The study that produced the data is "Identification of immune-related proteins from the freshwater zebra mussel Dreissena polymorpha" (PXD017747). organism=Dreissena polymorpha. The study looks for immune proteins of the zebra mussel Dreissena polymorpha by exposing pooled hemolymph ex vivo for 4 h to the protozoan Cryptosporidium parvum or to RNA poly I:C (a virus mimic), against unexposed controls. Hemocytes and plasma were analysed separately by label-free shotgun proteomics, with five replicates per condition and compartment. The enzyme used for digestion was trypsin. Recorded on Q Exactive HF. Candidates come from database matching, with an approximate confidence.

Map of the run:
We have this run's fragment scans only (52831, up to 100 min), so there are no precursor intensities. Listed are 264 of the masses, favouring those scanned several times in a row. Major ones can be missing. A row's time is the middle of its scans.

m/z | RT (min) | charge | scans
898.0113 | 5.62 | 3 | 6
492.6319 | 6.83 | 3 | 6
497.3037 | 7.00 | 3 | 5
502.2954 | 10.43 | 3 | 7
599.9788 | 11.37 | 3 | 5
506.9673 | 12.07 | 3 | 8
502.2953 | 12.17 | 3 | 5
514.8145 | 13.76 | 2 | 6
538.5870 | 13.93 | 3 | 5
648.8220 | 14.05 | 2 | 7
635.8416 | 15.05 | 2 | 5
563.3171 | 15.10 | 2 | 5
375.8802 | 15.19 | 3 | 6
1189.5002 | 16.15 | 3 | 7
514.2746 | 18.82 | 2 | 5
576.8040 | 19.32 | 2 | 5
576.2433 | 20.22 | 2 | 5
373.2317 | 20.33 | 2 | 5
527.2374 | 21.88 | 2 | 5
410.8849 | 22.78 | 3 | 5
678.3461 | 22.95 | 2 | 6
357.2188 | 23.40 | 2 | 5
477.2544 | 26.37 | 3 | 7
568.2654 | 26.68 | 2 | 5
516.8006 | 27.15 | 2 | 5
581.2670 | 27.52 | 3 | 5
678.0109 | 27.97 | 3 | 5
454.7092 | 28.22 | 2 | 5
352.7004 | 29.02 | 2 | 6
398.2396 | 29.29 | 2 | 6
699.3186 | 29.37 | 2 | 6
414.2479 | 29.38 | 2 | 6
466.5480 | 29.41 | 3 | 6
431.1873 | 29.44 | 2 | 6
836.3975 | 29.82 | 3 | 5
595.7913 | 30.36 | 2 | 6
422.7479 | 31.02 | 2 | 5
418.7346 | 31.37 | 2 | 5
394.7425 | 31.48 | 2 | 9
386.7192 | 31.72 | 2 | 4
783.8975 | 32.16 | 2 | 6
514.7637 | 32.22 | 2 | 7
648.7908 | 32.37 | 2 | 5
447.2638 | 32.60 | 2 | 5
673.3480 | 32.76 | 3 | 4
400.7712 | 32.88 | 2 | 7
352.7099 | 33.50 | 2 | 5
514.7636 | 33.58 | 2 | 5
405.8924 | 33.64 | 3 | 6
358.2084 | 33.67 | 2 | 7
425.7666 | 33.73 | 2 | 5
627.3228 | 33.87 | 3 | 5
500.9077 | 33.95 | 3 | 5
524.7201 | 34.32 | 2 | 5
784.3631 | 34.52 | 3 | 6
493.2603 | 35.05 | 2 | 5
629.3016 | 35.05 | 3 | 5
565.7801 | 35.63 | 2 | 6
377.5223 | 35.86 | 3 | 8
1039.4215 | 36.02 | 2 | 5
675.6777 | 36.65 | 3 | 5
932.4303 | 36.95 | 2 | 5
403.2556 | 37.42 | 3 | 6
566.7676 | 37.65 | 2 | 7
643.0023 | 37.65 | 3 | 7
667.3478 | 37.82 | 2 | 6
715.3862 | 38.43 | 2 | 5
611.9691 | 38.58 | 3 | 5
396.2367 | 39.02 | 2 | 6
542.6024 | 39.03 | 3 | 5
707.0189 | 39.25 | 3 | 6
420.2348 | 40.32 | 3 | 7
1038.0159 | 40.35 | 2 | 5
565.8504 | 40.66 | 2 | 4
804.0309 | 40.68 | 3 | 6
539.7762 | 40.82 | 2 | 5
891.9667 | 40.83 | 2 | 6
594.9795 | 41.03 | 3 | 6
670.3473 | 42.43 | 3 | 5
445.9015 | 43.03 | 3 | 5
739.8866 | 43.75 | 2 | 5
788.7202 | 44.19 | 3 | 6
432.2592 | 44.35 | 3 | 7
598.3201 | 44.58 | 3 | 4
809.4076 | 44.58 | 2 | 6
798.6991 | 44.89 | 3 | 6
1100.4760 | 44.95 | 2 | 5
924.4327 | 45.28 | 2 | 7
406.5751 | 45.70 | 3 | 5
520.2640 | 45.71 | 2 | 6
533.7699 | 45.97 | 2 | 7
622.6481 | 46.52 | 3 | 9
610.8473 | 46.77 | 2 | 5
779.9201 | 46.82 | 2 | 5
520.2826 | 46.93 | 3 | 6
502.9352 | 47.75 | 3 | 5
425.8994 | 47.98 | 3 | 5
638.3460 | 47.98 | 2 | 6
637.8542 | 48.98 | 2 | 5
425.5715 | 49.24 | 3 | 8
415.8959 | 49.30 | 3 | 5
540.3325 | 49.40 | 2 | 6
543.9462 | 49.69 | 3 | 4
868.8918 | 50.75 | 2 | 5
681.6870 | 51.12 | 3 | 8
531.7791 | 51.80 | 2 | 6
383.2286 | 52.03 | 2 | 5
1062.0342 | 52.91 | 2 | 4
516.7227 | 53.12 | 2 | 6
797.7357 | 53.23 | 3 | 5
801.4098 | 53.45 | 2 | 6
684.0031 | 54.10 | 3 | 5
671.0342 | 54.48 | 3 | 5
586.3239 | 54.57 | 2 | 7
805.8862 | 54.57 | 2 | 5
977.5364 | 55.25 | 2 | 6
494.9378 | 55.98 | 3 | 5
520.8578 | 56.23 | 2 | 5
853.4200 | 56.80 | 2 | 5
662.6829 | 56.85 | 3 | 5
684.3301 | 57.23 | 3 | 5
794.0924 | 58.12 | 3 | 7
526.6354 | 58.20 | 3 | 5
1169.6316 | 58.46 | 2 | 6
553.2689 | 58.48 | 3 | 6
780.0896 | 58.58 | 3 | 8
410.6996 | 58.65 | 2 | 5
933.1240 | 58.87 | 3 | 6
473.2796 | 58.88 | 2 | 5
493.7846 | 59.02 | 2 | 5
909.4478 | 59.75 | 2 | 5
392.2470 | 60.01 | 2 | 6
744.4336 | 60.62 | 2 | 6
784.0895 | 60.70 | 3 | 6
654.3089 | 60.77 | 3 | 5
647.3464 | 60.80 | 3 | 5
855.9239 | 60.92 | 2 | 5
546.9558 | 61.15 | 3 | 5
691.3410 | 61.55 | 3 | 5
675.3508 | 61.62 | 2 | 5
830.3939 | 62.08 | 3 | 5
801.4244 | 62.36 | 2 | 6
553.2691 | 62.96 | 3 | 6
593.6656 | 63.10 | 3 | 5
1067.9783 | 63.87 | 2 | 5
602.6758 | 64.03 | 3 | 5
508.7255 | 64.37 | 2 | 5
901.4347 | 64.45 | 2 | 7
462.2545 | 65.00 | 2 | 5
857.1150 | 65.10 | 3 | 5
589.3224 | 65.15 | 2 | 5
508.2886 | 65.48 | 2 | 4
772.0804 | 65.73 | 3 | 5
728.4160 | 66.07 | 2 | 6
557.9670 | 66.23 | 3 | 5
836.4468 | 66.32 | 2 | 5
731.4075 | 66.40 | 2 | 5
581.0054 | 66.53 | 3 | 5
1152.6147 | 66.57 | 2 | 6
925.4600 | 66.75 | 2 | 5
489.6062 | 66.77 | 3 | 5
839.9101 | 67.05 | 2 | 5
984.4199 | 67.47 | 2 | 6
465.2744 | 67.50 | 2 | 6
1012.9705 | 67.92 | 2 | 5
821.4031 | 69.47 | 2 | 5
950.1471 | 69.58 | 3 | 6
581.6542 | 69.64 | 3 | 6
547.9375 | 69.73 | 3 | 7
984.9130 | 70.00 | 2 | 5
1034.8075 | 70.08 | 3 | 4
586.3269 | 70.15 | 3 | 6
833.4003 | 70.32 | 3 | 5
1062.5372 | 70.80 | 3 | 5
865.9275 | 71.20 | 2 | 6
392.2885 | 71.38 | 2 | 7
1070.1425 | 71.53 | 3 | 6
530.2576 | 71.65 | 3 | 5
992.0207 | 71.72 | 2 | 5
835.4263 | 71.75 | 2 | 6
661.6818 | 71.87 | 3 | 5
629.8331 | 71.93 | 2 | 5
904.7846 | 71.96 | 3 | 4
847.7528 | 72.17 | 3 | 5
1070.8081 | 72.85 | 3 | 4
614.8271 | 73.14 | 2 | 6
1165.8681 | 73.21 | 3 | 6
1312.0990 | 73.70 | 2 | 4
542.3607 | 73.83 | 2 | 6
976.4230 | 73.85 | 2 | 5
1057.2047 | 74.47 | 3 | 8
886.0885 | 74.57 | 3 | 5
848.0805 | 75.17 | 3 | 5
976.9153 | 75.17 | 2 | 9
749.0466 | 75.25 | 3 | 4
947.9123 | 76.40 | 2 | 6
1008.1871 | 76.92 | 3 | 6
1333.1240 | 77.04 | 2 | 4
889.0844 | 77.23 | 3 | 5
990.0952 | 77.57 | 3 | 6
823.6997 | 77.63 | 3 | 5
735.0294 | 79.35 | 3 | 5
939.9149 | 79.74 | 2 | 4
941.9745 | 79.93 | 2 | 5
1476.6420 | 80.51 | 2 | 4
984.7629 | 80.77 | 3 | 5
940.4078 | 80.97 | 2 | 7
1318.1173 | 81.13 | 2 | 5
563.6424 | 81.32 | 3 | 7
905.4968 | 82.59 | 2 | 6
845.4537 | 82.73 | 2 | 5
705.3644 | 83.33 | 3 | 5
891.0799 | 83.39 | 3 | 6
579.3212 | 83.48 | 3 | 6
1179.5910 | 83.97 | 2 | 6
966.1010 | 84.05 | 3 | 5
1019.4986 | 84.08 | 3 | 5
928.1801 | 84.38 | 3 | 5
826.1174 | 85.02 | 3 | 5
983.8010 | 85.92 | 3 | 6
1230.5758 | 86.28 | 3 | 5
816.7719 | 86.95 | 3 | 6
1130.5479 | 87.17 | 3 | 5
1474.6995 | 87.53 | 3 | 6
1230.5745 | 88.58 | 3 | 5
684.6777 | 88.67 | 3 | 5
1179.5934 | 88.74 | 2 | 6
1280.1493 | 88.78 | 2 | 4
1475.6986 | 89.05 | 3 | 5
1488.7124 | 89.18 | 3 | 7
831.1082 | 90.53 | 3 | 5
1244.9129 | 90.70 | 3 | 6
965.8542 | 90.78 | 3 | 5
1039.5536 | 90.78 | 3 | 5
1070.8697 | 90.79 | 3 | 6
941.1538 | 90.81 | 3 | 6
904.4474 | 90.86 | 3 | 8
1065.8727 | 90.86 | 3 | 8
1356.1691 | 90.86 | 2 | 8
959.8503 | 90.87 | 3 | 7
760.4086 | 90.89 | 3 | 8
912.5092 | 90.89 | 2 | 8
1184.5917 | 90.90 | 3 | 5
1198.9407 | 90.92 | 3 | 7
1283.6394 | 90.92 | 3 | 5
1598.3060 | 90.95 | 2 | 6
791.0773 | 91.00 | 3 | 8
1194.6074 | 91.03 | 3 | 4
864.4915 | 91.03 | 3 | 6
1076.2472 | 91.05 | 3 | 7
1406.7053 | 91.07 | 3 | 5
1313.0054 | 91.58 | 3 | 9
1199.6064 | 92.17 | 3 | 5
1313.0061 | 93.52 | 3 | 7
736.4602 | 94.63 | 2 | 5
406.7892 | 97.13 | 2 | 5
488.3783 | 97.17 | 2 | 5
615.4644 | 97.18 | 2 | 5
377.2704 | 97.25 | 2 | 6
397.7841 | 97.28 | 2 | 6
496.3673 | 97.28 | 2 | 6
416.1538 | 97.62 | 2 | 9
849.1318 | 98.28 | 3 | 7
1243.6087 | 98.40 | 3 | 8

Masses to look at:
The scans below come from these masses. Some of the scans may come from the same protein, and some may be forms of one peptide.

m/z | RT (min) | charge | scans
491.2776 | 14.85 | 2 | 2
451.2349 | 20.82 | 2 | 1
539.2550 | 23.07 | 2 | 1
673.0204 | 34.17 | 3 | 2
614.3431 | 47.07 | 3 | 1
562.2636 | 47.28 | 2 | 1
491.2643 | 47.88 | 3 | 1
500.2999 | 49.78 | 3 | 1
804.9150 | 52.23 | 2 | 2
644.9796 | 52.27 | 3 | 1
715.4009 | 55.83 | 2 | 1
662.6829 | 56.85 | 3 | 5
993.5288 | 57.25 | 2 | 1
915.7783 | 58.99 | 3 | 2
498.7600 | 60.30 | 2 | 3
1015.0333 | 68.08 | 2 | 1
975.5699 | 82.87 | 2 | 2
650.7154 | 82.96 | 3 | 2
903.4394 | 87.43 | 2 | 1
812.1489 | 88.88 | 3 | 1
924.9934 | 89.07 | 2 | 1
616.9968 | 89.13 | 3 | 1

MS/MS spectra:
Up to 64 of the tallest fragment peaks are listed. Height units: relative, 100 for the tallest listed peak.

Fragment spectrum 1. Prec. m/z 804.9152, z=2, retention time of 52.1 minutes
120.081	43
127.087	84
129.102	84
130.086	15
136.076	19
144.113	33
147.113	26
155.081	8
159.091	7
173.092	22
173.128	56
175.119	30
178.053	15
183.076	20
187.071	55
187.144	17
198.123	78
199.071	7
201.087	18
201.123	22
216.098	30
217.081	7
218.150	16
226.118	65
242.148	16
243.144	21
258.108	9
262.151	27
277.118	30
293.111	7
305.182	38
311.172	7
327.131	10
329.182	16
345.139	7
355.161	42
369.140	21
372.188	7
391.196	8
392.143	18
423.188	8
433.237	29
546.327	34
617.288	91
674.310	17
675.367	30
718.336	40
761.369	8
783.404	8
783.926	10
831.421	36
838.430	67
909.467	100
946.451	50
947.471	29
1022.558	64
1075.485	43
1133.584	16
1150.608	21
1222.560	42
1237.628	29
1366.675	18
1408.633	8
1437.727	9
Assigned peaks:
147.113 y1+ +K
218.150 y2+ +A
305.182 y3+ +S
433.237 y4+ +Q
546.327 y5+ +L
675.367 y6+ +E
838.430 y7+ +Y
909.467 y8+ +A
1022.558 y9+ +L
1150.608 y10+ +Q
1237.628 y11+ +S
1366.675 y12+ +E
1437.727 y13+ +A
243.144 b2+ +K[Carbamyl]A
372.188 b3+ +E
129.102 y1-H2O+
130.086 y1-NH3+
201.123 y2-NH3+
1133.584 y10-NH3+
226.118 b2-NH3+
355.161 b3-NH3+
144.113 a1+
311.172 int(SQL-H2O)
327.131 int(ESQ-H2O)
329.182 int(SQL)
345.139 int(ESQ)
136.076 immonium Y
First choice: K[Carbamyl]AESQLAYELQSAK
Estimated probability: 85%
Lower-ranked matches: -
Protein: Band 7 domain-containing protein (DPMN_008457, A0A9D4RZP2)

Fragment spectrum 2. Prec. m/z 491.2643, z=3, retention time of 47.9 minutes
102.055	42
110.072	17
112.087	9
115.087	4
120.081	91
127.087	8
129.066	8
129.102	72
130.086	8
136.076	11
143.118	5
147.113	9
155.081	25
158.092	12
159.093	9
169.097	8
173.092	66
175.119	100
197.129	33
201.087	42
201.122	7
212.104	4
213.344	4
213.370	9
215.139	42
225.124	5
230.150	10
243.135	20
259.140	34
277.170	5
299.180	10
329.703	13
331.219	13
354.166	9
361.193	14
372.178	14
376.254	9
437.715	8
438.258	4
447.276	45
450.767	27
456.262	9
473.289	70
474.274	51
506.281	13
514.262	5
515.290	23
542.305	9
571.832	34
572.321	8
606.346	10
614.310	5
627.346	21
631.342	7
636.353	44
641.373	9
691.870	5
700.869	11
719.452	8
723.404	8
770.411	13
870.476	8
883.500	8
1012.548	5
Assigned peaks:
175.119 y1+ +R
331.219 y2+ +R
329.703 y5++ +VVE
450.767 y7++ +IE
515.290 y8++ +E
571.832 y9++ +I
636.353 y10++ +E
700.869 y11++ +E
201.087 b2+ +AE
158.092 y1-NH3+
542.305 y4-NH3+
641.373 y5-NH3+
770.411 y6-NH3+
883.500 y7-NH3+
1012.548 y8-NH3+
506.281 y8-H2O++
627.346 y10-H2O++
691.870 y11-H2O++
173.092 a2+
354.166 int(EEI-H2O)
372.178 int(EEI)
102.055 immonium E
112.087 immonium R-NH3
First choice: AEEIEIEVVERR
Estimated probability: 99%
Lower-ranked matches: -
Protein: Band 7 domain-containing protein (DPMN_008457, A0A9D4RZP2)

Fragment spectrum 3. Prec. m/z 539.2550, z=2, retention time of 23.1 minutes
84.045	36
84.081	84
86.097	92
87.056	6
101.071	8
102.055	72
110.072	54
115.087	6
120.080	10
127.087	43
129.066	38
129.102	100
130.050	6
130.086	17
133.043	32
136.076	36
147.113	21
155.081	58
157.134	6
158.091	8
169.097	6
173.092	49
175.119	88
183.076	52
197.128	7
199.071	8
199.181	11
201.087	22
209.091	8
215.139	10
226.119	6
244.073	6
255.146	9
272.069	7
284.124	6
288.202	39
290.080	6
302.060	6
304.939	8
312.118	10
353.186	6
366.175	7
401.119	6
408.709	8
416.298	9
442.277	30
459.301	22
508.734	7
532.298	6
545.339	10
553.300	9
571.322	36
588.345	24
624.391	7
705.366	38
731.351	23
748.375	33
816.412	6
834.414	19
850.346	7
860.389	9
Assigned peaks:
175.119 y1+ +R
288.202 y2+ +L
459.301 y3+ +K[Carbamyl]
588.345 y4+ +E
748.375 y5+ +C[Carbamidomethyl]
201.087 b2+ +EA
158.091 y1-NH3+
442.277 y3-NH3+
571.322 y4-NH3+
731.351 y5-NH3+
366.175 y5-NH3++
860.389 y6-NH3+
183.076 b2-H2O+
312.118 b3-H2O+
102.055 a1+
173.092 a2+
272.069 int(EC[Carbamidomethyl]-H2O)
290.080 int(EC[Carbamidomethyl])
84.045 immonium E-H2O
86.097 immonium L/I
133.043 immonium C(cam)
First choice: EAEC[Carbamidomethyl]EK[Carbamyl]LR
Estimated probability: 90%
Lower-ranked matches: -
Protein: Band 7 domain-containing protein (DPMN_008457, A0A9D4RZP2)

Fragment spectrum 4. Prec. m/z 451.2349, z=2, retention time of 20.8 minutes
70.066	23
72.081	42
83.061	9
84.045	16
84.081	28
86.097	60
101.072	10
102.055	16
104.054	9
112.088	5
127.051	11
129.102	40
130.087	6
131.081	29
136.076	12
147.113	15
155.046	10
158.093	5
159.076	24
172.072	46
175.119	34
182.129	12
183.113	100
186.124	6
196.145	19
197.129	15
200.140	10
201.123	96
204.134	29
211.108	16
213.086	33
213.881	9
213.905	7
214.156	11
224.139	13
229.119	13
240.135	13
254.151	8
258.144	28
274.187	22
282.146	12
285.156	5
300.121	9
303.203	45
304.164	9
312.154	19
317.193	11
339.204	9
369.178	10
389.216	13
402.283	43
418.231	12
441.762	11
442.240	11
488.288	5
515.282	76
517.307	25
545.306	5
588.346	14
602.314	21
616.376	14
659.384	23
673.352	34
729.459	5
Assigned peaks:
147.113 y1+ +K
204.134 y2+ +G
303.203 y3+ +V
418.231 y4+ +D
515.282 y5+ +P
258.144 y5++
602.314 y6+ +S
673.352 y7+ +A
229.119 b2+ +EV
129.102 y1-H2O+
130.087 y1-NH3+
186.124 y2-H2O+
211.108 b2-H2O+
282.146 b3-H2O+
369.178 b4-H2O+
102.055 a1+
201.123 a2+
300.121 int(SPD)
312.154 int(PDV)
70.066 immonium P
72.081 immonium V
84.045 immonium E-H2O
84.081 immonium K-NH3
First choice: EVASPDVGK
Estimated probability: 99%
Lower-ranked matches: -
Protein: Band 7 domain-containing protein (DPMN_008457, A0A9D4RZP2)

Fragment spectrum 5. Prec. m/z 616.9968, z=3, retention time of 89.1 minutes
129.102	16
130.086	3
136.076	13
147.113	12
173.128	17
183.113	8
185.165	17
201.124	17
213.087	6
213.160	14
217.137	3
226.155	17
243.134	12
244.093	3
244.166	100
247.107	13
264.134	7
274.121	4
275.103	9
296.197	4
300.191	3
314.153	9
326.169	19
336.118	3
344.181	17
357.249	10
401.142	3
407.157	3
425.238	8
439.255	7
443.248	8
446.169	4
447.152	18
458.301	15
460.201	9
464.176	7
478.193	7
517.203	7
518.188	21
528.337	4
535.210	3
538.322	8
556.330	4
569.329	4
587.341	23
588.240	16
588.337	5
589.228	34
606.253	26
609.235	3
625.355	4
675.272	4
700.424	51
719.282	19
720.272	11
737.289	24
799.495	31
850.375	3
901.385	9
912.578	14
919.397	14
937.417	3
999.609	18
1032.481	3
Assigned peaks:
147.113 y1+ +K
244.166 y2+ +P
357.249 y3+ +L
458.301 y4+ +T
587.341 y5+ +E
700.424 y6+ +L
799.495 y7+ +V
912.578 y8+ +L
999.609 y9+ +S
464.176 b4+
535.210 b5+ +A
606.253 b6+ +A
737.289 b7+ +M
850.375 b8+ +L
937.417 b9+ +S
129.102 y1-H2O+
130.086 y1-NH3+
226.155 y2-H2O+
569.329 y5-H2O+
274.121 b2-H2O+
275.103 b2-NH3+
446.169 b4-H2O+
447.152 b4-NH3+
517.203 b5-H2O+
518.188 b5-NH3+
588.240 b6-H2O+
589.228 b6-NH3+
719.282 b7-H2O+
720.272 b7-NH3+
919.397 b9-H2O+
1032.481 b10-H2O+
264.134 a2+
173.128 int(LS-CO)
183.113 int(LS-H2O)
185.165 int(LV-CO)
201.124 int(LS)
213.160 int(LV)
243.134 int(LE)
244.093 int(GDA)
300.191 int(SLV)
326.169 int(LET-H2O)
336.118 int(YGD)
344.181 int(LET)
407.157 int(YGDA)
443.248 int(VLET)
136.076 immonium Y
First choice: QYGDAAMLSLVLETLPK
Estimated probability: 99%
Lower-ranked matches: -
Protein: Band 7 domain-containing protein (DPMN_008457, A0A9D4RZP2)

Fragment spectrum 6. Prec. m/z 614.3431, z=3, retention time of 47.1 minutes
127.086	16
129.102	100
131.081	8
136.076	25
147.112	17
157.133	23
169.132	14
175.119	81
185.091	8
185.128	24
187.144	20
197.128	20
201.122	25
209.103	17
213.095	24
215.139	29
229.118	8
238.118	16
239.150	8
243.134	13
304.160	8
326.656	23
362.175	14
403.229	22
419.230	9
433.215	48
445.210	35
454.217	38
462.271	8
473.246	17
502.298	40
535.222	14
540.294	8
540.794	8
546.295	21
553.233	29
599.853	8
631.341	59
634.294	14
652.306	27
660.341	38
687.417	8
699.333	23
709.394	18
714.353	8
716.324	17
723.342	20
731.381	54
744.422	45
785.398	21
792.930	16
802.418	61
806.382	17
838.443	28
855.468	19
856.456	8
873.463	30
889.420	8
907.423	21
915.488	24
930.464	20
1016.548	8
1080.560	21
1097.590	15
Assigned peaks:
175.119 y1+ +R
304.160 y2+ +E
403.229 y3+ +V
502.298 y4+ +V
631.341 y5+ +E
744.422 y6+ +I
873.463 y7+ +E
792.930 y13++
855.468 b7+
1097.590 b9+ +IE
239.150 b2-H2O+
709.394 b6-NH3+
838.443 b7-NH3+
419.230 b7-H2O++
1080.560 b9-NH3+
540.294 b9-H2O++
540.794 b9-H2O++ isotope
First choice: QKIRAEEIEIEVVER
Estimated probability: 99%
Lower-ranked matches: -
Protein: Band 7 domain-containing protein (DPMN_008457, A0A9D4RZP2)

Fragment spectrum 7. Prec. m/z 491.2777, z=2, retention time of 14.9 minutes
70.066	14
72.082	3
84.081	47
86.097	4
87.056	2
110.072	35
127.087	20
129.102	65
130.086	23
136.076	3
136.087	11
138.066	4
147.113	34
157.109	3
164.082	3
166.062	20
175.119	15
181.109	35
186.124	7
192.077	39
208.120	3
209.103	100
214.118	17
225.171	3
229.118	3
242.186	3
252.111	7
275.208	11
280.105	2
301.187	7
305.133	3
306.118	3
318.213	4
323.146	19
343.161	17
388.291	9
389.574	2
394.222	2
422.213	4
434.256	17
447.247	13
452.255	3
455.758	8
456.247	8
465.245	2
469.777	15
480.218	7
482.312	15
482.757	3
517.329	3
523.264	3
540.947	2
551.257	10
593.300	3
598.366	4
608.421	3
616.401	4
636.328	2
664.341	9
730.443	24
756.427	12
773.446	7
Assigned peaks:
147.113 y1+ +K
275.208 y2+ +K
388.291 y3+ +L
517.329 y4+ +E
773.446 y6+ +QQ
209.103 b2+ +HA
129.102 y1-H2O+
130.086 y1-NH3+
756.427 y6-NH3+
181.109 a2+
482.757 p-NH3++
84.081 immonium K-NH3
86.097 immonium L/I
110.072 immonium H
First choice: HAQQELKK
Estimated probability: 75%
Lower-ranked matches: -
Protein: SMC hinge domain-containing protein (DPMN_091332, A0A9D4KZC7), if the peptide is right

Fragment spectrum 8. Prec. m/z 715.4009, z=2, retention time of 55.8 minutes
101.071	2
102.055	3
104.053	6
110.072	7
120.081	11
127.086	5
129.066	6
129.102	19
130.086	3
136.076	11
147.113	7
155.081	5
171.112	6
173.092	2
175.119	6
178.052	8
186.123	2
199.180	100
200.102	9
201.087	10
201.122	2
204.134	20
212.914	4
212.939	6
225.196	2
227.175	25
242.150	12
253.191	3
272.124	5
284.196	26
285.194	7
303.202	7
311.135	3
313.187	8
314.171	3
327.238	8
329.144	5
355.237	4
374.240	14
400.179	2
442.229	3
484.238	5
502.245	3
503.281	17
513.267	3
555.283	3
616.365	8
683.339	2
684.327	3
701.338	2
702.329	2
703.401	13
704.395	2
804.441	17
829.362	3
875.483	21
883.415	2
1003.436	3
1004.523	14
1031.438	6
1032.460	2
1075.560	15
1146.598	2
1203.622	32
Assigned peaks:
147.113 y1+ +K
204.134 y2+ +G
303.202 y3+ +V
374.240 y4+ +A
503.281 y5+ +E
616.365 y6+ +I
703.401 y7+ +S
804.441 y8+ +T
875.483 y9+ +A
1004.523 y10+ +E
1075.560 y11+ +A
1146.598 y12+ +A
1203.622 y13+ +G
227.175 b2+ +LI
284.196 b3+ +G
355.237 b4+ +A
129.102 y1-H2O+
130.086 y1-NH3+
186.123 y2-H2O+
285.194 y3-H2O+
199.180 a2+
327.238 a4+
101.071 int(GA-CO)
129.066 int(GA)
155.081 int(AT-H2O)
171.112 int(IG)
173.092 int(AT)
200.102 int(GAA)
201.087 int(AE)
201.122 int(SI)
242.150 int(IGA)
272.124 int(AAE)
313.187 int(IGAA)
314.171 int(IEA)
329.144 int(GAAE)
102.055 immonium E
First choice: LIGAAEATSIEAVGK
Estimated probability: 99%
Lower-ranked matches: -
Protein: Band 7 domain-containing protein (DPMN_008457, A0A9D4RZP2)

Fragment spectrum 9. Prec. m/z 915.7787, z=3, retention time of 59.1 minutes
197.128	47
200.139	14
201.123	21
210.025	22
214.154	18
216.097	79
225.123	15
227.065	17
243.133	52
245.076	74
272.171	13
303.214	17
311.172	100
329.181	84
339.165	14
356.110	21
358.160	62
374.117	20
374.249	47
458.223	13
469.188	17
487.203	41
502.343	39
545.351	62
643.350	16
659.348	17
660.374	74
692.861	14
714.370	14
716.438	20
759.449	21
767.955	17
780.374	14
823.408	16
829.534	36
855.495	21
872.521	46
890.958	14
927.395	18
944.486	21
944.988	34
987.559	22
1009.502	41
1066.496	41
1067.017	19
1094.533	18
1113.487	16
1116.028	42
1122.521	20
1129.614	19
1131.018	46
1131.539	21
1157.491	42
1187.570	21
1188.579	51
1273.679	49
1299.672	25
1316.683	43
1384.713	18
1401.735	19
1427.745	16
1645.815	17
Assigned peaks: nothing assigned
First choice: unidentified

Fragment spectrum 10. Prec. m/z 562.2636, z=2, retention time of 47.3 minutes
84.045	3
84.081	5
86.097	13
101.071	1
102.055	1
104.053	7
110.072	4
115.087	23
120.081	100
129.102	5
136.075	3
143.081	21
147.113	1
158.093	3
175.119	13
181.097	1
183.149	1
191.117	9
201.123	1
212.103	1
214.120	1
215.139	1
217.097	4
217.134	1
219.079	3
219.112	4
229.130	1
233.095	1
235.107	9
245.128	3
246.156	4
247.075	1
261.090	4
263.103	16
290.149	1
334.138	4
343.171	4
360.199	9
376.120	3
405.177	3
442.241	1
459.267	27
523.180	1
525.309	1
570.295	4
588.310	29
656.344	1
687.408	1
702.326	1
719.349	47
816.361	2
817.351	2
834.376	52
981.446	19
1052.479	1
Assigned peaks:
175.119 y1+ +R
246.156 y2+ +A
360.199 y3+ +N
459.267 y4+ +V
588.310 y5+ +E
719.349 y6+ +M
834.376 y7+ +D
981.446 y8+ +F
1052.479 y9+ +A
143.081 b2+ +AA
290.149 b3+ +F
405.177 b4+ +D
158.093 y1-NH3+
229.130 y2-NH3+
343.171 y3-NH3+
442.241 y4-NH3+
570.295 y5-H2O+
702.326 y6-NH3+
816.361 y7-H2O+
817.351 y7-NH3+
115.087 a2+
191.117 int(AF-CO)
214.120 int(VN)
219.079 int(DM-CO)
219.112 int(AF)
233.095 int(ME-CO)
235.107 int(FD-CO)
247.075 int(DM)
261.090 int(ME)
263.103 int(FD)
334.138 int(AFD)
376.120 int(DME)
84.045 immonium E-H2O
102.055 immonium E
104.053 immonium M
120.081 immonium F
First choice: AAFDMEVNAR
Estimated probability: 99%
Lower-ranked matches: -
Protein: Band 7 domain-containing protein (DPMN_008457, A0A9D4RZP2)

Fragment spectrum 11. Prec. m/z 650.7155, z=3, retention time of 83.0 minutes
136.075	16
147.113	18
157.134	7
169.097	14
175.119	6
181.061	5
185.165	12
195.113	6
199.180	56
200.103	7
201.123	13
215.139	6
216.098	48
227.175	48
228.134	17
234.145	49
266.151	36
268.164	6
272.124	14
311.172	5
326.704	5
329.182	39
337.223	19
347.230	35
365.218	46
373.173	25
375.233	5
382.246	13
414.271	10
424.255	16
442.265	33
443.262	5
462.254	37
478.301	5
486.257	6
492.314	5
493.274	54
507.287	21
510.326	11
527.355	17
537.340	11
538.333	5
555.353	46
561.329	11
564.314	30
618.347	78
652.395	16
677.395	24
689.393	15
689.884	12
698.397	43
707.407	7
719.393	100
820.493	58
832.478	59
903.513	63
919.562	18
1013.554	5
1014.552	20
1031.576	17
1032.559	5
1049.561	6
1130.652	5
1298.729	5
Assigned peaks:
147.113 y1+ +K
234.145 y2+ +S
347.230 y3+ +L
462.254 y4+ +D
561.329 y5+ +V
618.347 y6+ +G
719.393 y7+ +T
832.478 y8+ +L
903.513 y9+ +A
1031.576 y10+ +Q
1130.652 y11+ +V
1298.729 y13+ +PA
698.397 y14++ +P
227.175 b2+ +LL
442.265 b4+ +SQ
555.353 b5+ +L
652.395 b6+ +P
820.493 b8+ +PA
919.562 b9+ +V
1013.554 y10-H2O+
1014.552 y10-NH3+
507.287 y10-H2O++
689.393 y14-H2O++
689.884 y14-NH3++
424.255 b4-H2O+
537.340 b5-H2O+
199.180 a2+
414.271 a4+
527.355 a5+
169.097 int(PA)
195.113 int(PP)
200.103 int(QA)
201.123 int(LS)
215.139 int(LT)
216.098 int(SQ)
228.134 int(VQ)
266.151 int(PPA)
268.164 int(PAV)
272.124 int(GVD)
311.172 int(LSQ-H2O)
329.182 int(LSQ)
365.218 int(PPAV)
373.173 int(TGVD)
493.274 int(PPAVQ)
564.314 int(PPAVQA)
First choice: LLSQLPPAVQALTGVDLSK
Estimated probability: 99%
Lower-ranked matches: -
Protein: Band 7 domain-containing protein (DPMN_008457, A0A9D4RZP2)

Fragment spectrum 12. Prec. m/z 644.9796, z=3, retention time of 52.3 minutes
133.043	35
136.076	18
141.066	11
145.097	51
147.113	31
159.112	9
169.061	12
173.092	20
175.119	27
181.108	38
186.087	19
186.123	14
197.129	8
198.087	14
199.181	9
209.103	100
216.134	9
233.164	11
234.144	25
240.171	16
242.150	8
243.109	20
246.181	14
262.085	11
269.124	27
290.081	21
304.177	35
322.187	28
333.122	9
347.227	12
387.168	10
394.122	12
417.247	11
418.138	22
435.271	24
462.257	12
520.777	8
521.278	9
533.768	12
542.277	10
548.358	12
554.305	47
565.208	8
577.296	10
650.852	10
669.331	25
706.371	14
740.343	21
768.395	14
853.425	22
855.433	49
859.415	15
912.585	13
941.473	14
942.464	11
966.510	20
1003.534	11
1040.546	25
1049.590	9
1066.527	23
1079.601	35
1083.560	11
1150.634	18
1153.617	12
Assigned peaks: nothing assigned
First choice: no reliable match

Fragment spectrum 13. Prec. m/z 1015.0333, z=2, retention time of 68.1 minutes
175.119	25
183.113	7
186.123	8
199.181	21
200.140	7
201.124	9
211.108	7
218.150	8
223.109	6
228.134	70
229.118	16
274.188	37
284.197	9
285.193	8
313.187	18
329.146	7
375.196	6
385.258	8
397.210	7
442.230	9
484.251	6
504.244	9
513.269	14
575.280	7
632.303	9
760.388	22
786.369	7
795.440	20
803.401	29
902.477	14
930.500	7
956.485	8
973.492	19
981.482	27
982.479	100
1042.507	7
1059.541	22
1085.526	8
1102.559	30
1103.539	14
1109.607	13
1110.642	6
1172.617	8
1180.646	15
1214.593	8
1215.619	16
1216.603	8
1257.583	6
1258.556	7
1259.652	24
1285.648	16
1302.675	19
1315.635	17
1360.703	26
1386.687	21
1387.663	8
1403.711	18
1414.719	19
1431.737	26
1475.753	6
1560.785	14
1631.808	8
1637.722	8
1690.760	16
Assigned peaks: nothing assigned
First choice: none found

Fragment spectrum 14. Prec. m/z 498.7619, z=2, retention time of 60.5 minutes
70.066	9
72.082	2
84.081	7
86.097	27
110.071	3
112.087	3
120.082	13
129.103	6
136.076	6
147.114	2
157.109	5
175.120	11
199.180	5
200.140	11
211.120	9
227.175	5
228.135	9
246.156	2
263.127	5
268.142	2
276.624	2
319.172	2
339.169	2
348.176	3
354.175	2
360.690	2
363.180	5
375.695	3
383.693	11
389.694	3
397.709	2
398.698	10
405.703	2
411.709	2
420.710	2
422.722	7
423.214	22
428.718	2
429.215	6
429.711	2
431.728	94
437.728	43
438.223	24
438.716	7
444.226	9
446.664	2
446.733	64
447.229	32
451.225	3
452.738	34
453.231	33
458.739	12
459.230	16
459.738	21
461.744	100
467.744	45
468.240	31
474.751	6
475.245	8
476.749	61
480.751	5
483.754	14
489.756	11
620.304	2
Assigned peaks: nothing assigned
First choice: unassigned

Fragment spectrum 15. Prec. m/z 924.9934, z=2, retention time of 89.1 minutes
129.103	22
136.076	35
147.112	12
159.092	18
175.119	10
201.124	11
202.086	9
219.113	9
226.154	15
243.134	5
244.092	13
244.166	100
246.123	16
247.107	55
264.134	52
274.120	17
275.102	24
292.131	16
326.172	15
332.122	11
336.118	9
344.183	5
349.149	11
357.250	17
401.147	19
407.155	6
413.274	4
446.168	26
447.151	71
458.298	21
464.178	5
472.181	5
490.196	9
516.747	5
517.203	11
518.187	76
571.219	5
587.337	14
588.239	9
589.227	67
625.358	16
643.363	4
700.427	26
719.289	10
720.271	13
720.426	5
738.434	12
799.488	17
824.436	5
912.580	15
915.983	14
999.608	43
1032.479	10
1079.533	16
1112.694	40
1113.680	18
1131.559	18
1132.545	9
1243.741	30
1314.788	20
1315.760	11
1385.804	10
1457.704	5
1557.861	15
The same neutral mass as scan 5, in a different charge state and at about the same time. Shared peaks include scan 5's y2+, y3+, y4+, y5+, y6+, y7+, y8+ and y9+.
Assigned peaks:
147.112 y1+ +K
244.166 y2+ +P
357.250 y3+ +L
458.298 y4+ +T
587.337 y5+ +E
700.427 y6+ +L
799.488 y7+ +V
912.580 y8+ +L
999.608 y9+ +S
1112.694 y10+ +L
1243.741 y11+ +M
1314.788 y12+ +A
1385.804 y13+ +A
1557.861 y15+ +GD
292.131 b2+ +QY
349.149 b3+ +G
464.178 b4+ +D
129.103 y1-H2O+
226.154 y2-H2O+
274.120 b2-H2O+
275.102 b2-NH3+
332.122 b3-NH3+
446.168 b4-H2O+
447.151 b4-NH3+
517.203 b5-H2O+
518.187 b5-NH3+
588.239 b6-H2O+
589.227 b6-NH3+
719.289 b7-H2O+
720.271 b7-NH3+
1032.479 b10-H2O+
1131.559 b11-H2O+
1132.545 b11-NH3+
264.134 a2+
915.983 p-H2O++
201.124 int(LS)
243.134 int(LE)
244.092 int(GDA)
326.172 int(LET-H2O)
336.118 int(YGD)
344.183 int(LET)
407.155 int(YGDA)
413.274 int(LSLV)
136.076 immonium Y
First choice: QYGDAAMLSLVLETLPK
Estimated probability: 99%
Lower-ranked matches: -
Protein: Band 7 domain-containing protein (DPMN_008457, A0A9D4RZP2)

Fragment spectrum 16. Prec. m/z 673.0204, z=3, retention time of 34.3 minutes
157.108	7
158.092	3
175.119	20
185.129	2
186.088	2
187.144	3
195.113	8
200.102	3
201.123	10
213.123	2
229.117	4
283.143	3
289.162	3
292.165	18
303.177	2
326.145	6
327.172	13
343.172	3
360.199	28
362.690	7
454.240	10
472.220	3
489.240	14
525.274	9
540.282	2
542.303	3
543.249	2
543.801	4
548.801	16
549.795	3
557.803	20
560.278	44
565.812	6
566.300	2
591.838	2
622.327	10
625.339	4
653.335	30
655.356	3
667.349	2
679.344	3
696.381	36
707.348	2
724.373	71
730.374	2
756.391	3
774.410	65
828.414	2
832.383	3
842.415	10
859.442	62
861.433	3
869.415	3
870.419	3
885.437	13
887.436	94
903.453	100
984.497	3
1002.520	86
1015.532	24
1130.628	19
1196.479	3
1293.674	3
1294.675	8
Assigned peaks:
175.119 y1+ +R
303.177 y2+ +Q
360.199 y3+ +G
489.240 y4+ +E
560.278 y5+ +A
774.410 y7+ +TI
903.453 y8+ +E
1002.520 y9+ +V
565.812 y10++ +K
1293.674 y11+ +Y
454.240 b4+
525.274 b5+ +A
653.335 b6+ +Q
327.172 b6++
724.373 b7+ +A
362.690 b7++
887.436 b8+ +Y
1015.532 b9+ +K
557.803 b10++ +V
622.327 b11++ +E
157.108 y1-H2O+
158.092 y1-NH3+
343.172 y3-NH3+
543.249 y5-NH3+
655.356 y6-H2O+
885.437 y8-H2O+
707.348 b7-NH3+
548.801 b10-H2O++
625.339 a6+
696.381 a7+
859.442 a8+
667.349 p-NH3+++
185.129 int(IA)
186.088 int(GQ)
200.102 int(AQ)
201.123 int(VE-CO)
229.117 int(VE)
292.165 int(YK)
First choice: RPAEAQAYKVETIAEGQR
Estimated probability: 99%
Lower-ranked matches: -
Protein: Band 7 domain-containing protein (DPMN_008457, A0A9D4RZP2)

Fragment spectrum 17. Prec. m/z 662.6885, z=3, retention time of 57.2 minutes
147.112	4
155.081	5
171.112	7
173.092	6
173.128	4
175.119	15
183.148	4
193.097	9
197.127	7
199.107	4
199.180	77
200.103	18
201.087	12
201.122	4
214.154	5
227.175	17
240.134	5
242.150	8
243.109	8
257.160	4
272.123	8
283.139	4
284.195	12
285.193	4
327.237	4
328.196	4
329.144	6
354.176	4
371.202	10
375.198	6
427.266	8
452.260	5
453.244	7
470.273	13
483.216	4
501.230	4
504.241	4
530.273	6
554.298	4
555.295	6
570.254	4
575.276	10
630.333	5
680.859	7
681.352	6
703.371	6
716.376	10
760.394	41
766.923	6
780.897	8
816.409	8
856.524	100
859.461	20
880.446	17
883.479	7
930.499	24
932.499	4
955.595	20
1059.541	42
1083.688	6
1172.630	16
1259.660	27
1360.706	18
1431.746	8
Against scan 8, the neutral mass is about 556.26 Da heavier. Shared peaks include that scan's b2+ and b3+. Shifted by that mass: scan 8's y1+ to 703.371 (y6+ here), y2+ to 760.394 (y7+ here), y3+ to 859.461 (y8+ here), y4+ to 930.499 (y9+ here), y5+ to 1059.541 (y10+ here).
Assigned peaks:
175.119 y1+ +R
375.198 y3+ +AE
504.241 y4+ +E
575.276 y5+ +A
703.371 y6+ +K
760.394 y7+ +G
859.461 y8+ +V
930.499 y9+ +A
1059.541 y10+ +E
530.273 y10++
1172.630 y11+ +I
1259.660 y12+ +S
630.333 y12++
1360.706 y13+ +T
680.859 y13++
1431.746 y14+ +A
716.376 y14++
780.897 y15++ +E
816.409 y16++ +A
880.446 y18++ +GA
227.175 b2+ +LI
284.195 b3+ +G
199.180 a2+
155.081 int(AT-H2O)
171.112 int(IG)
173.092 int(AT)
173.128 int(SI-CO)
200.103 int(GAA)
201.087 int(AE)
201.122 int(SI)
242.150 int(IGA)
257.160 int(GKA)
272.123 int(AAE)
285.193 int(VGK)
329.144 int(GAAE)
First choice: LIGAAEATSIEAVGKAEAER
Estimated probability: 99%
Lower-ranked matches: -
Protein: Band 7 domain-containing protein (DPMN_008457, A0A9D4RZP2)

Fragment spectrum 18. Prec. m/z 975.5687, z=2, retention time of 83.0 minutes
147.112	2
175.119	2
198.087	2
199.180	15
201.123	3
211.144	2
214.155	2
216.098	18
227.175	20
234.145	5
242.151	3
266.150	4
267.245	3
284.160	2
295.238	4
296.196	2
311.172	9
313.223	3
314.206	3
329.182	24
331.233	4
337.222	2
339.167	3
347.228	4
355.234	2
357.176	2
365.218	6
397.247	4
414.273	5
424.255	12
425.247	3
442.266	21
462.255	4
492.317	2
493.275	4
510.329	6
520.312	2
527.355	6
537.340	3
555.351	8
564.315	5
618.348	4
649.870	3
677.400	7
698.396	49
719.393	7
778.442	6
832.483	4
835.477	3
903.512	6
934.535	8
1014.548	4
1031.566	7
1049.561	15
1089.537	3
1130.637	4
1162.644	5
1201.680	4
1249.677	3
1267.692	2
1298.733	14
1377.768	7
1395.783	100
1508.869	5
Same neutral mass as scan 11, in a different charge state and at about the same time. Shared peaks include scan 11's y6+, y7+, y8+, y9+, y10+, y11+, y13+ and y14++.
Assigned peaks:
147.112 y1+ +K
234.145 y2+ +S
347.228 y3+ +L
462.255 y4+ +D
618.348 y6+ +GV
719.393 y7+ +T
832.483 y8+ +L
903.512 y9+ +A
1031.566 y10+ +Q
1130.637 y11+ +V
1201.680 y12+ +A
1298.733 y13+ +P
649.870 y13++
1395.783 y14+ +P
698.396 y14++
1508.869 y15+ +L
227.175 b2+ +LL
314.206 b3+ +S
442.266 b4+ +Q
555.351 b5+ +L
1014.548 y10-NH3+
1377.768 y14-H2O+
296.196 b3-H2O+
424.255 b4-H2O+
537.340 b5-H2O+
199.180 a2+
414.273 a4+
527.355 a5+
198.087 int(SQ-H2O)
201.123 int(LS)
211.144 int(LP)
214.155 int(QL-CO)
216.098 int(SQ)
242.151 int(QL)
266.150 int(PPA)
311.172 int(LSQ-H2O)
329.182 int(LSQ)
365.218 int(PPAV)
493.275 int(PPAVQ)
564.315 int(PPAVQA)
First choice: LLSQLPPAVQALTGVDLSK
Estimated probability: 99%
Lower-ranked matches: -
Protein: Band 7 domain-containing protein (DPMN_008457, A0A9D4RZP2)

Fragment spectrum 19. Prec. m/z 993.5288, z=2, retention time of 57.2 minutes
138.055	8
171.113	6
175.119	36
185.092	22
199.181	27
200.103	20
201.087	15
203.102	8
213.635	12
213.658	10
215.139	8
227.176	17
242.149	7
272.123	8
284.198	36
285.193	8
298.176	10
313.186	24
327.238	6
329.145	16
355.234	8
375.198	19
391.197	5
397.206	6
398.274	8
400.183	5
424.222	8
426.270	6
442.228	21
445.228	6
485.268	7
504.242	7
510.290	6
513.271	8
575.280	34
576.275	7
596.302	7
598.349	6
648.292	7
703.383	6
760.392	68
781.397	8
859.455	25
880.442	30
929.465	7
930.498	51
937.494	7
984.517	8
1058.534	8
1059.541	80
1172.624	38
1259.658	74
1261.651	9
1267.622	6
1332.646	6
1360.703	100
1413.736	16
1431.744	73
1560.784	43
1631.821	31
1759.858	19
Same neutral mass as scan 17, in a different charge state and at about the same time. Recurring here: scan 17's y8+, y9+, y10+, y11+, y12+, y13+, y14+ and y18++.
Assigned peaks:
175.119 y1+ +R
375.198 y3+ +AE
504.242 y4+ +E
575.280 y5+ +A
760.392 y7+ +GK
859.455 y8+ +V
930.498 y9+ +A
1059.541 y10+ +E
1172.624 y11+ +I
1259.658 y12+ +S
1360.703 y13+ +T
1431.744 y14+ +A
1560.784 y15+ +E
1631.821 y16+ +A
880.442 y18++ +GA
227.176 b2+ +LI
284.198 b3+ +G
355.234 b4+ +A
426.270 b5+ +A
1413.736 y14-H2O+
199.181 a2+
327.238 a4+
398.274 a5+
984.517 p-H2O++
171.113 int(IG)
200.103 int(GAA)
201.087 int(AE)
242.149 int(IGA)
272.123 int(AAE)
285.193 int(VGK)
313.186 int(IGAA)
329.145 int(GAAE)
First choice: LIGAAEATSIEAVGKAEAER
Estimated probability: 99%
Lower-ranked matches: -
Protein: Band 7 domain-containing protein (DPMN_008457, A0A9D4RZP2)

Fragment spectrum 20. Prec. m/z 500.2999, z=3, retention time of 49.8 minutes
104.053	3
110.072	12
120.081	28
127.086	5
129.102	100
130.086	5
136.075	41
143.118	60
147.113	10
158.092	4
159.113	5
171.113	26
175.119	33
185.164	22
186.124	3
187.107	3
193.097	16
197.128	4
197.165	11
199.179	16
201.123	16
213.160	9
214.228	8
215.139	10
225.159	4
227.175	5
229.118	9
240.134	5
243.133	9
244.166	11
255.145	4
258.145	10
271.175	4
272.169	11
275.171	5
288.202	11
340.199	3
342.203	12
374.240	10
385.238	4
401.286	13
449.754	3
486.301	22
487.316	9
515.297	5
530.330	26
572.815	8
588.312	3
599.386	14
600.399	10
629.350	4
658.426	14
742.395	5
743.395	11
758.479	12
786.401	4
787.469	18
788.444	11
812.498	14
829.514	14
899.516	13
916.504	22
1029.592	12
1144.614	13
Assigned peaks:
175.119 y1+ +R
288.202 y2+ +L
401.286 y3+ +I
530.330 y4+ +E
658.426 y5+ +K
787.469 y6+ +E
916.504 y7+ +E
1029.592 y8+ +I
515.297 y8++
1144.614 y9+ +D
572.815 y9++
629.350 y10++ +I
158.092 y1-NH3+
271.175 y2-NH3+
385.238 y6-H2O++
449.754 y7-H2O++
225.159 b2-NH3+
342.203 int(LID)
First choice: KLIDIEEKEILR
Estimated probability: 99%
Lower-ranked matches: -
Protein: Band 7 domain-containing protein (DPMN_008457, A0A9D4RZP2)

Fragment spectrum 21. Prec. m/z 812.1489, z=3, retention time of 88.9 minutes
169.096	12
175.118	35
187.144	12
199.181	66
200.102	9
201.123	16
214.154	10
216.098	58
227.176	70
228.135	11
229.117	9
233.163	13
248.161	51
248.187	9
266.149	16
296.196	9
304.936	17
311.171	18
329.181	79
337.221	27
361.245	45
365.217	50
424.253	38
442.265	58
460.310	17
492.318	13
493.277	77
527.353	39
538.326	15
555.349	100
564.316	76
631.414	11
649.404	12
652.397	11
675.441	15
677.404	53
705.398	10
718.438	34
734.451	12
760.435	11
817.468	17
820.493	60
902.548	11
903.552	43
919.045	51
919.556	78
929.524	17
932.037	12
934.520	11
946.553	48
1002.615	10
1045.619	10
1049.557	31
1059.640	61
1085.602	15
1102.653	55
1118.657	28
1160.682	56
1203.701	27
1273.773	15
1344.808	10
Against scan 11, this peptide measures about 484.30 Da heavier. Recurring here: that scan's b2+, b4+, b5+, b6+, b8+ and b9+. Moved by the same mass: scan 11's y1+ to 631.414 (y5+ here), y2+ to 718.438 (y6+ here), y4+ to 946.553 (y8+ here), y5+ to 1045.619 (y9+ here), y6+ to 1102.653 (y10+ here).
Assigned peaks:
248.161 y2+ +TK
361.245 y3+ +L
460.310 y4+ +V
631.414 y5+ +K[Carbamyl]
718.438 y6+ +S
946.553 y8+ +DL
1045.619 y9+ +V
1102.653 y10+ +G
1203.701 y11+ +T
227.176 b2+ +LL
442.265 b4+ +SQ
555.349 b5+ +L
652.397 b6+ +P
820.493 b8+ +PA
919.556 b9+ +V
1118.657 b11+ +QA
929.524 y8-NH3+
1085.602 y10-NH3+
932.037 y18-NH3++
296.196 b3-H2O+
424.253 b4-H2O+
538.326 b5-NH3+
902.548 b9-NH3+
199.181 a2+
527.353 a5+
169.096 int(PA)
200.102 int(QA)
201.123 int(LS)
216.098 int(SQ)
228.135 int(VQ)
229.117 int(DL)
266.149 int(PPA)
311.171 int(LSQ-H2O)
329.181 int(LSQ)
365.217 int(PPAV)
493.277 int(PPAVQ)
564.316 int(PPAVQA)
First choice: LLSQLPPAVQALTGVDLSK[Carbamyl]VLTK
Estimated probability: 90%
Lower-ranked matches: -
Protein: Band 7 domain-containing protein (DPMN_008457, A0A9D4RZP2)

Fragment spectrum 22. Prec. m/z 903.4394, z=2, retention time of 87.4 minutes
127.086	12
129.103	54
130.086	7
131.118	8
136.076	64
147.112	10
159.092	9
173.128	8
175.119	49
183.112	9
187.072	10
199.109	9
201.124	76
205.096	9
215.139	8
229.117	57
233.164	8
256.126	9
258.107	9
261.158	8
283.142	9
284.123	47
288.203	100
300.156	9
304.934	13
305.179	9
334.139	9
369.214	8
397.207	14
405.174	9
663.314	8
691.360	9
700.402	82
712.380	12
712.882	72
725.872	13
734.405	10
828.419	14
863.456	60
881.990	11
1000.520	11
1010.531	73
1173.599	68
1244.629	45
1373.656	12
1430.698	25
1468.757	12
Assigned peaks:
175.119 y1+ +R
288.203 y2+ +L
700.402 y6+
863.456 y7+ +Y
1010.531 y8+ +F
1173.599 y9+ +Y
1244.629 y10+ +A
1373.656 y11+ +E
1430.698 y12+ +G
229.117 b2+ +DL
201.124 a2+
187.072 int(GE)
205.096 int(FG)
233.164 int(LF-CO)
258.107 int(GEA)
261.158 int(LF)
334.139 int(FGE)
405.174 int(FGEA)
136.076 immonium Y
First choice: DLFGEAYFYPSLDLR
Estimated probability: 99%
Lower-ranked matches: -
Protein: Large ribosomal subunit protein mL38 (DPMN_174298, A0A9D4E4D6)

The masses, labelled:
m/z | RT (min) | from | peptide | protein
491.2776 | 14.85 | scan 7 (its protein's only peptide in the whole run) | HAQQELKK (uncertain) | SMC hinge domain-containing protein (A0A9D4KZC7), if the peptide is right (rests on one peptide)
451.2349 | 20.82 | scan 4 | EVASPDVGK | Band 7 domain-containing protein (A0A9D4RZP2)
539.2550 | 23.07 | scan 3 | EAEC[Carbamidomethyl]EK[Carbamyl]LR | Band 7 domain-containing protein (A0A9D4RZP2)
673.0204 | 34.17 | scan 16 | RPAEAQAYKVETIAEGQR | Band 7 domain-containing protein (A0A9D4RZP2)
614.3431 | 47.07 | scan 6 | QKIRAEEIEIEVVER | Band 7 domain-containing protein (A0A9D4RZP2)
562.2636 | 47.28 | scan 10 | AAFDMEVNAR | Band 7 domain-containing protein (A0A9D4RZP2)
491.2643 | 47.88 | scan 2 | AEEIEIEVVERR | Band 7 domain-containing protein (A0A9D4RZP2)
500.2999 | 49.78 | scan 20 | KLIDIEEKEILR | Band 7 domain-containing protein (A0A9D4RZP2)
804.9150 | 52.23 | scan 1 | K[Carbamyl]AESQLAYELQSAK | Band 7 domain-containing protein (A0A9D4RZP2)
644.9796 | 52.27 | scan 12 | no label | -
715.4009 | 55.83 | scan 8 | LIGAAEATSIEAVGK | Band 7 domain-containing protein (A0A9D4RZP2)
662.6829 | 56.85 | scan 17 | LIGAAEATSIEAVGKAEAER | Band 7 domain-containing protein (A0A9D4RZP2)
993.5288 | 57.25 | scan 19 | LIGAAEATSIEAVGKAEAER | Band 7 domain-containing protein (A0A9D4RZP2)
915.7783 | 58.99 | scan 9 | no label | -
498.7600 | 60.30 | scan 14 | no label | -
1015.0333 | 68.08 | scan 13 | no label | -
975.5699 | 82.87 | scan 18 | LLSQLPPAVQALTGVDLSK | Band 7 domain-containing protein (A0A9D4RZP2)
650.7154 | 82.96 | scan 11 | LLSQLPPAVQALTGVDLSK | Band 7 domain-containing protein (A0A9D4RZP2)
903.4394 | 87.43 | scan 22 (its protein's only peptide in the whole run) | DLFGEAYFYPSLDLR | Large ribosomal subunit protein mL38 (A0A9D4E4D6) (rests on one peptide)
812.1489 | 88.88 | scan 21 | LLSQLPPAVQALTGVDLSK[Carbamyl]VLTK | Band 7 domain-containing protein (A0A9D4RZP2)
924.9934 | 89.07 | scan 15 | QYGDAAMLSLVLETLPK | Band 7 domain-containing protein (A0A9D4RZP2)
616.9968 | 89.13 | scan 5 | QYGDAAMLSLVLETLPK | Band 7 domain-containing protein (A0A9D4RZP2)

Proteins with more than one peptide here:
- Scans 1, 2, 3, 4, 5, 6, 8, 10, 11, 15, 16, 17, 18, 19, 20 and 21: 13 peptides of Band 7 domain-containing protein (DPMN_008457, A0A9D4RZP2). These scans cover residues 136-144, 194-201, 224-247, 250-277, 288-305, 321-340, 350-366 and 396-418 of its 425 residues.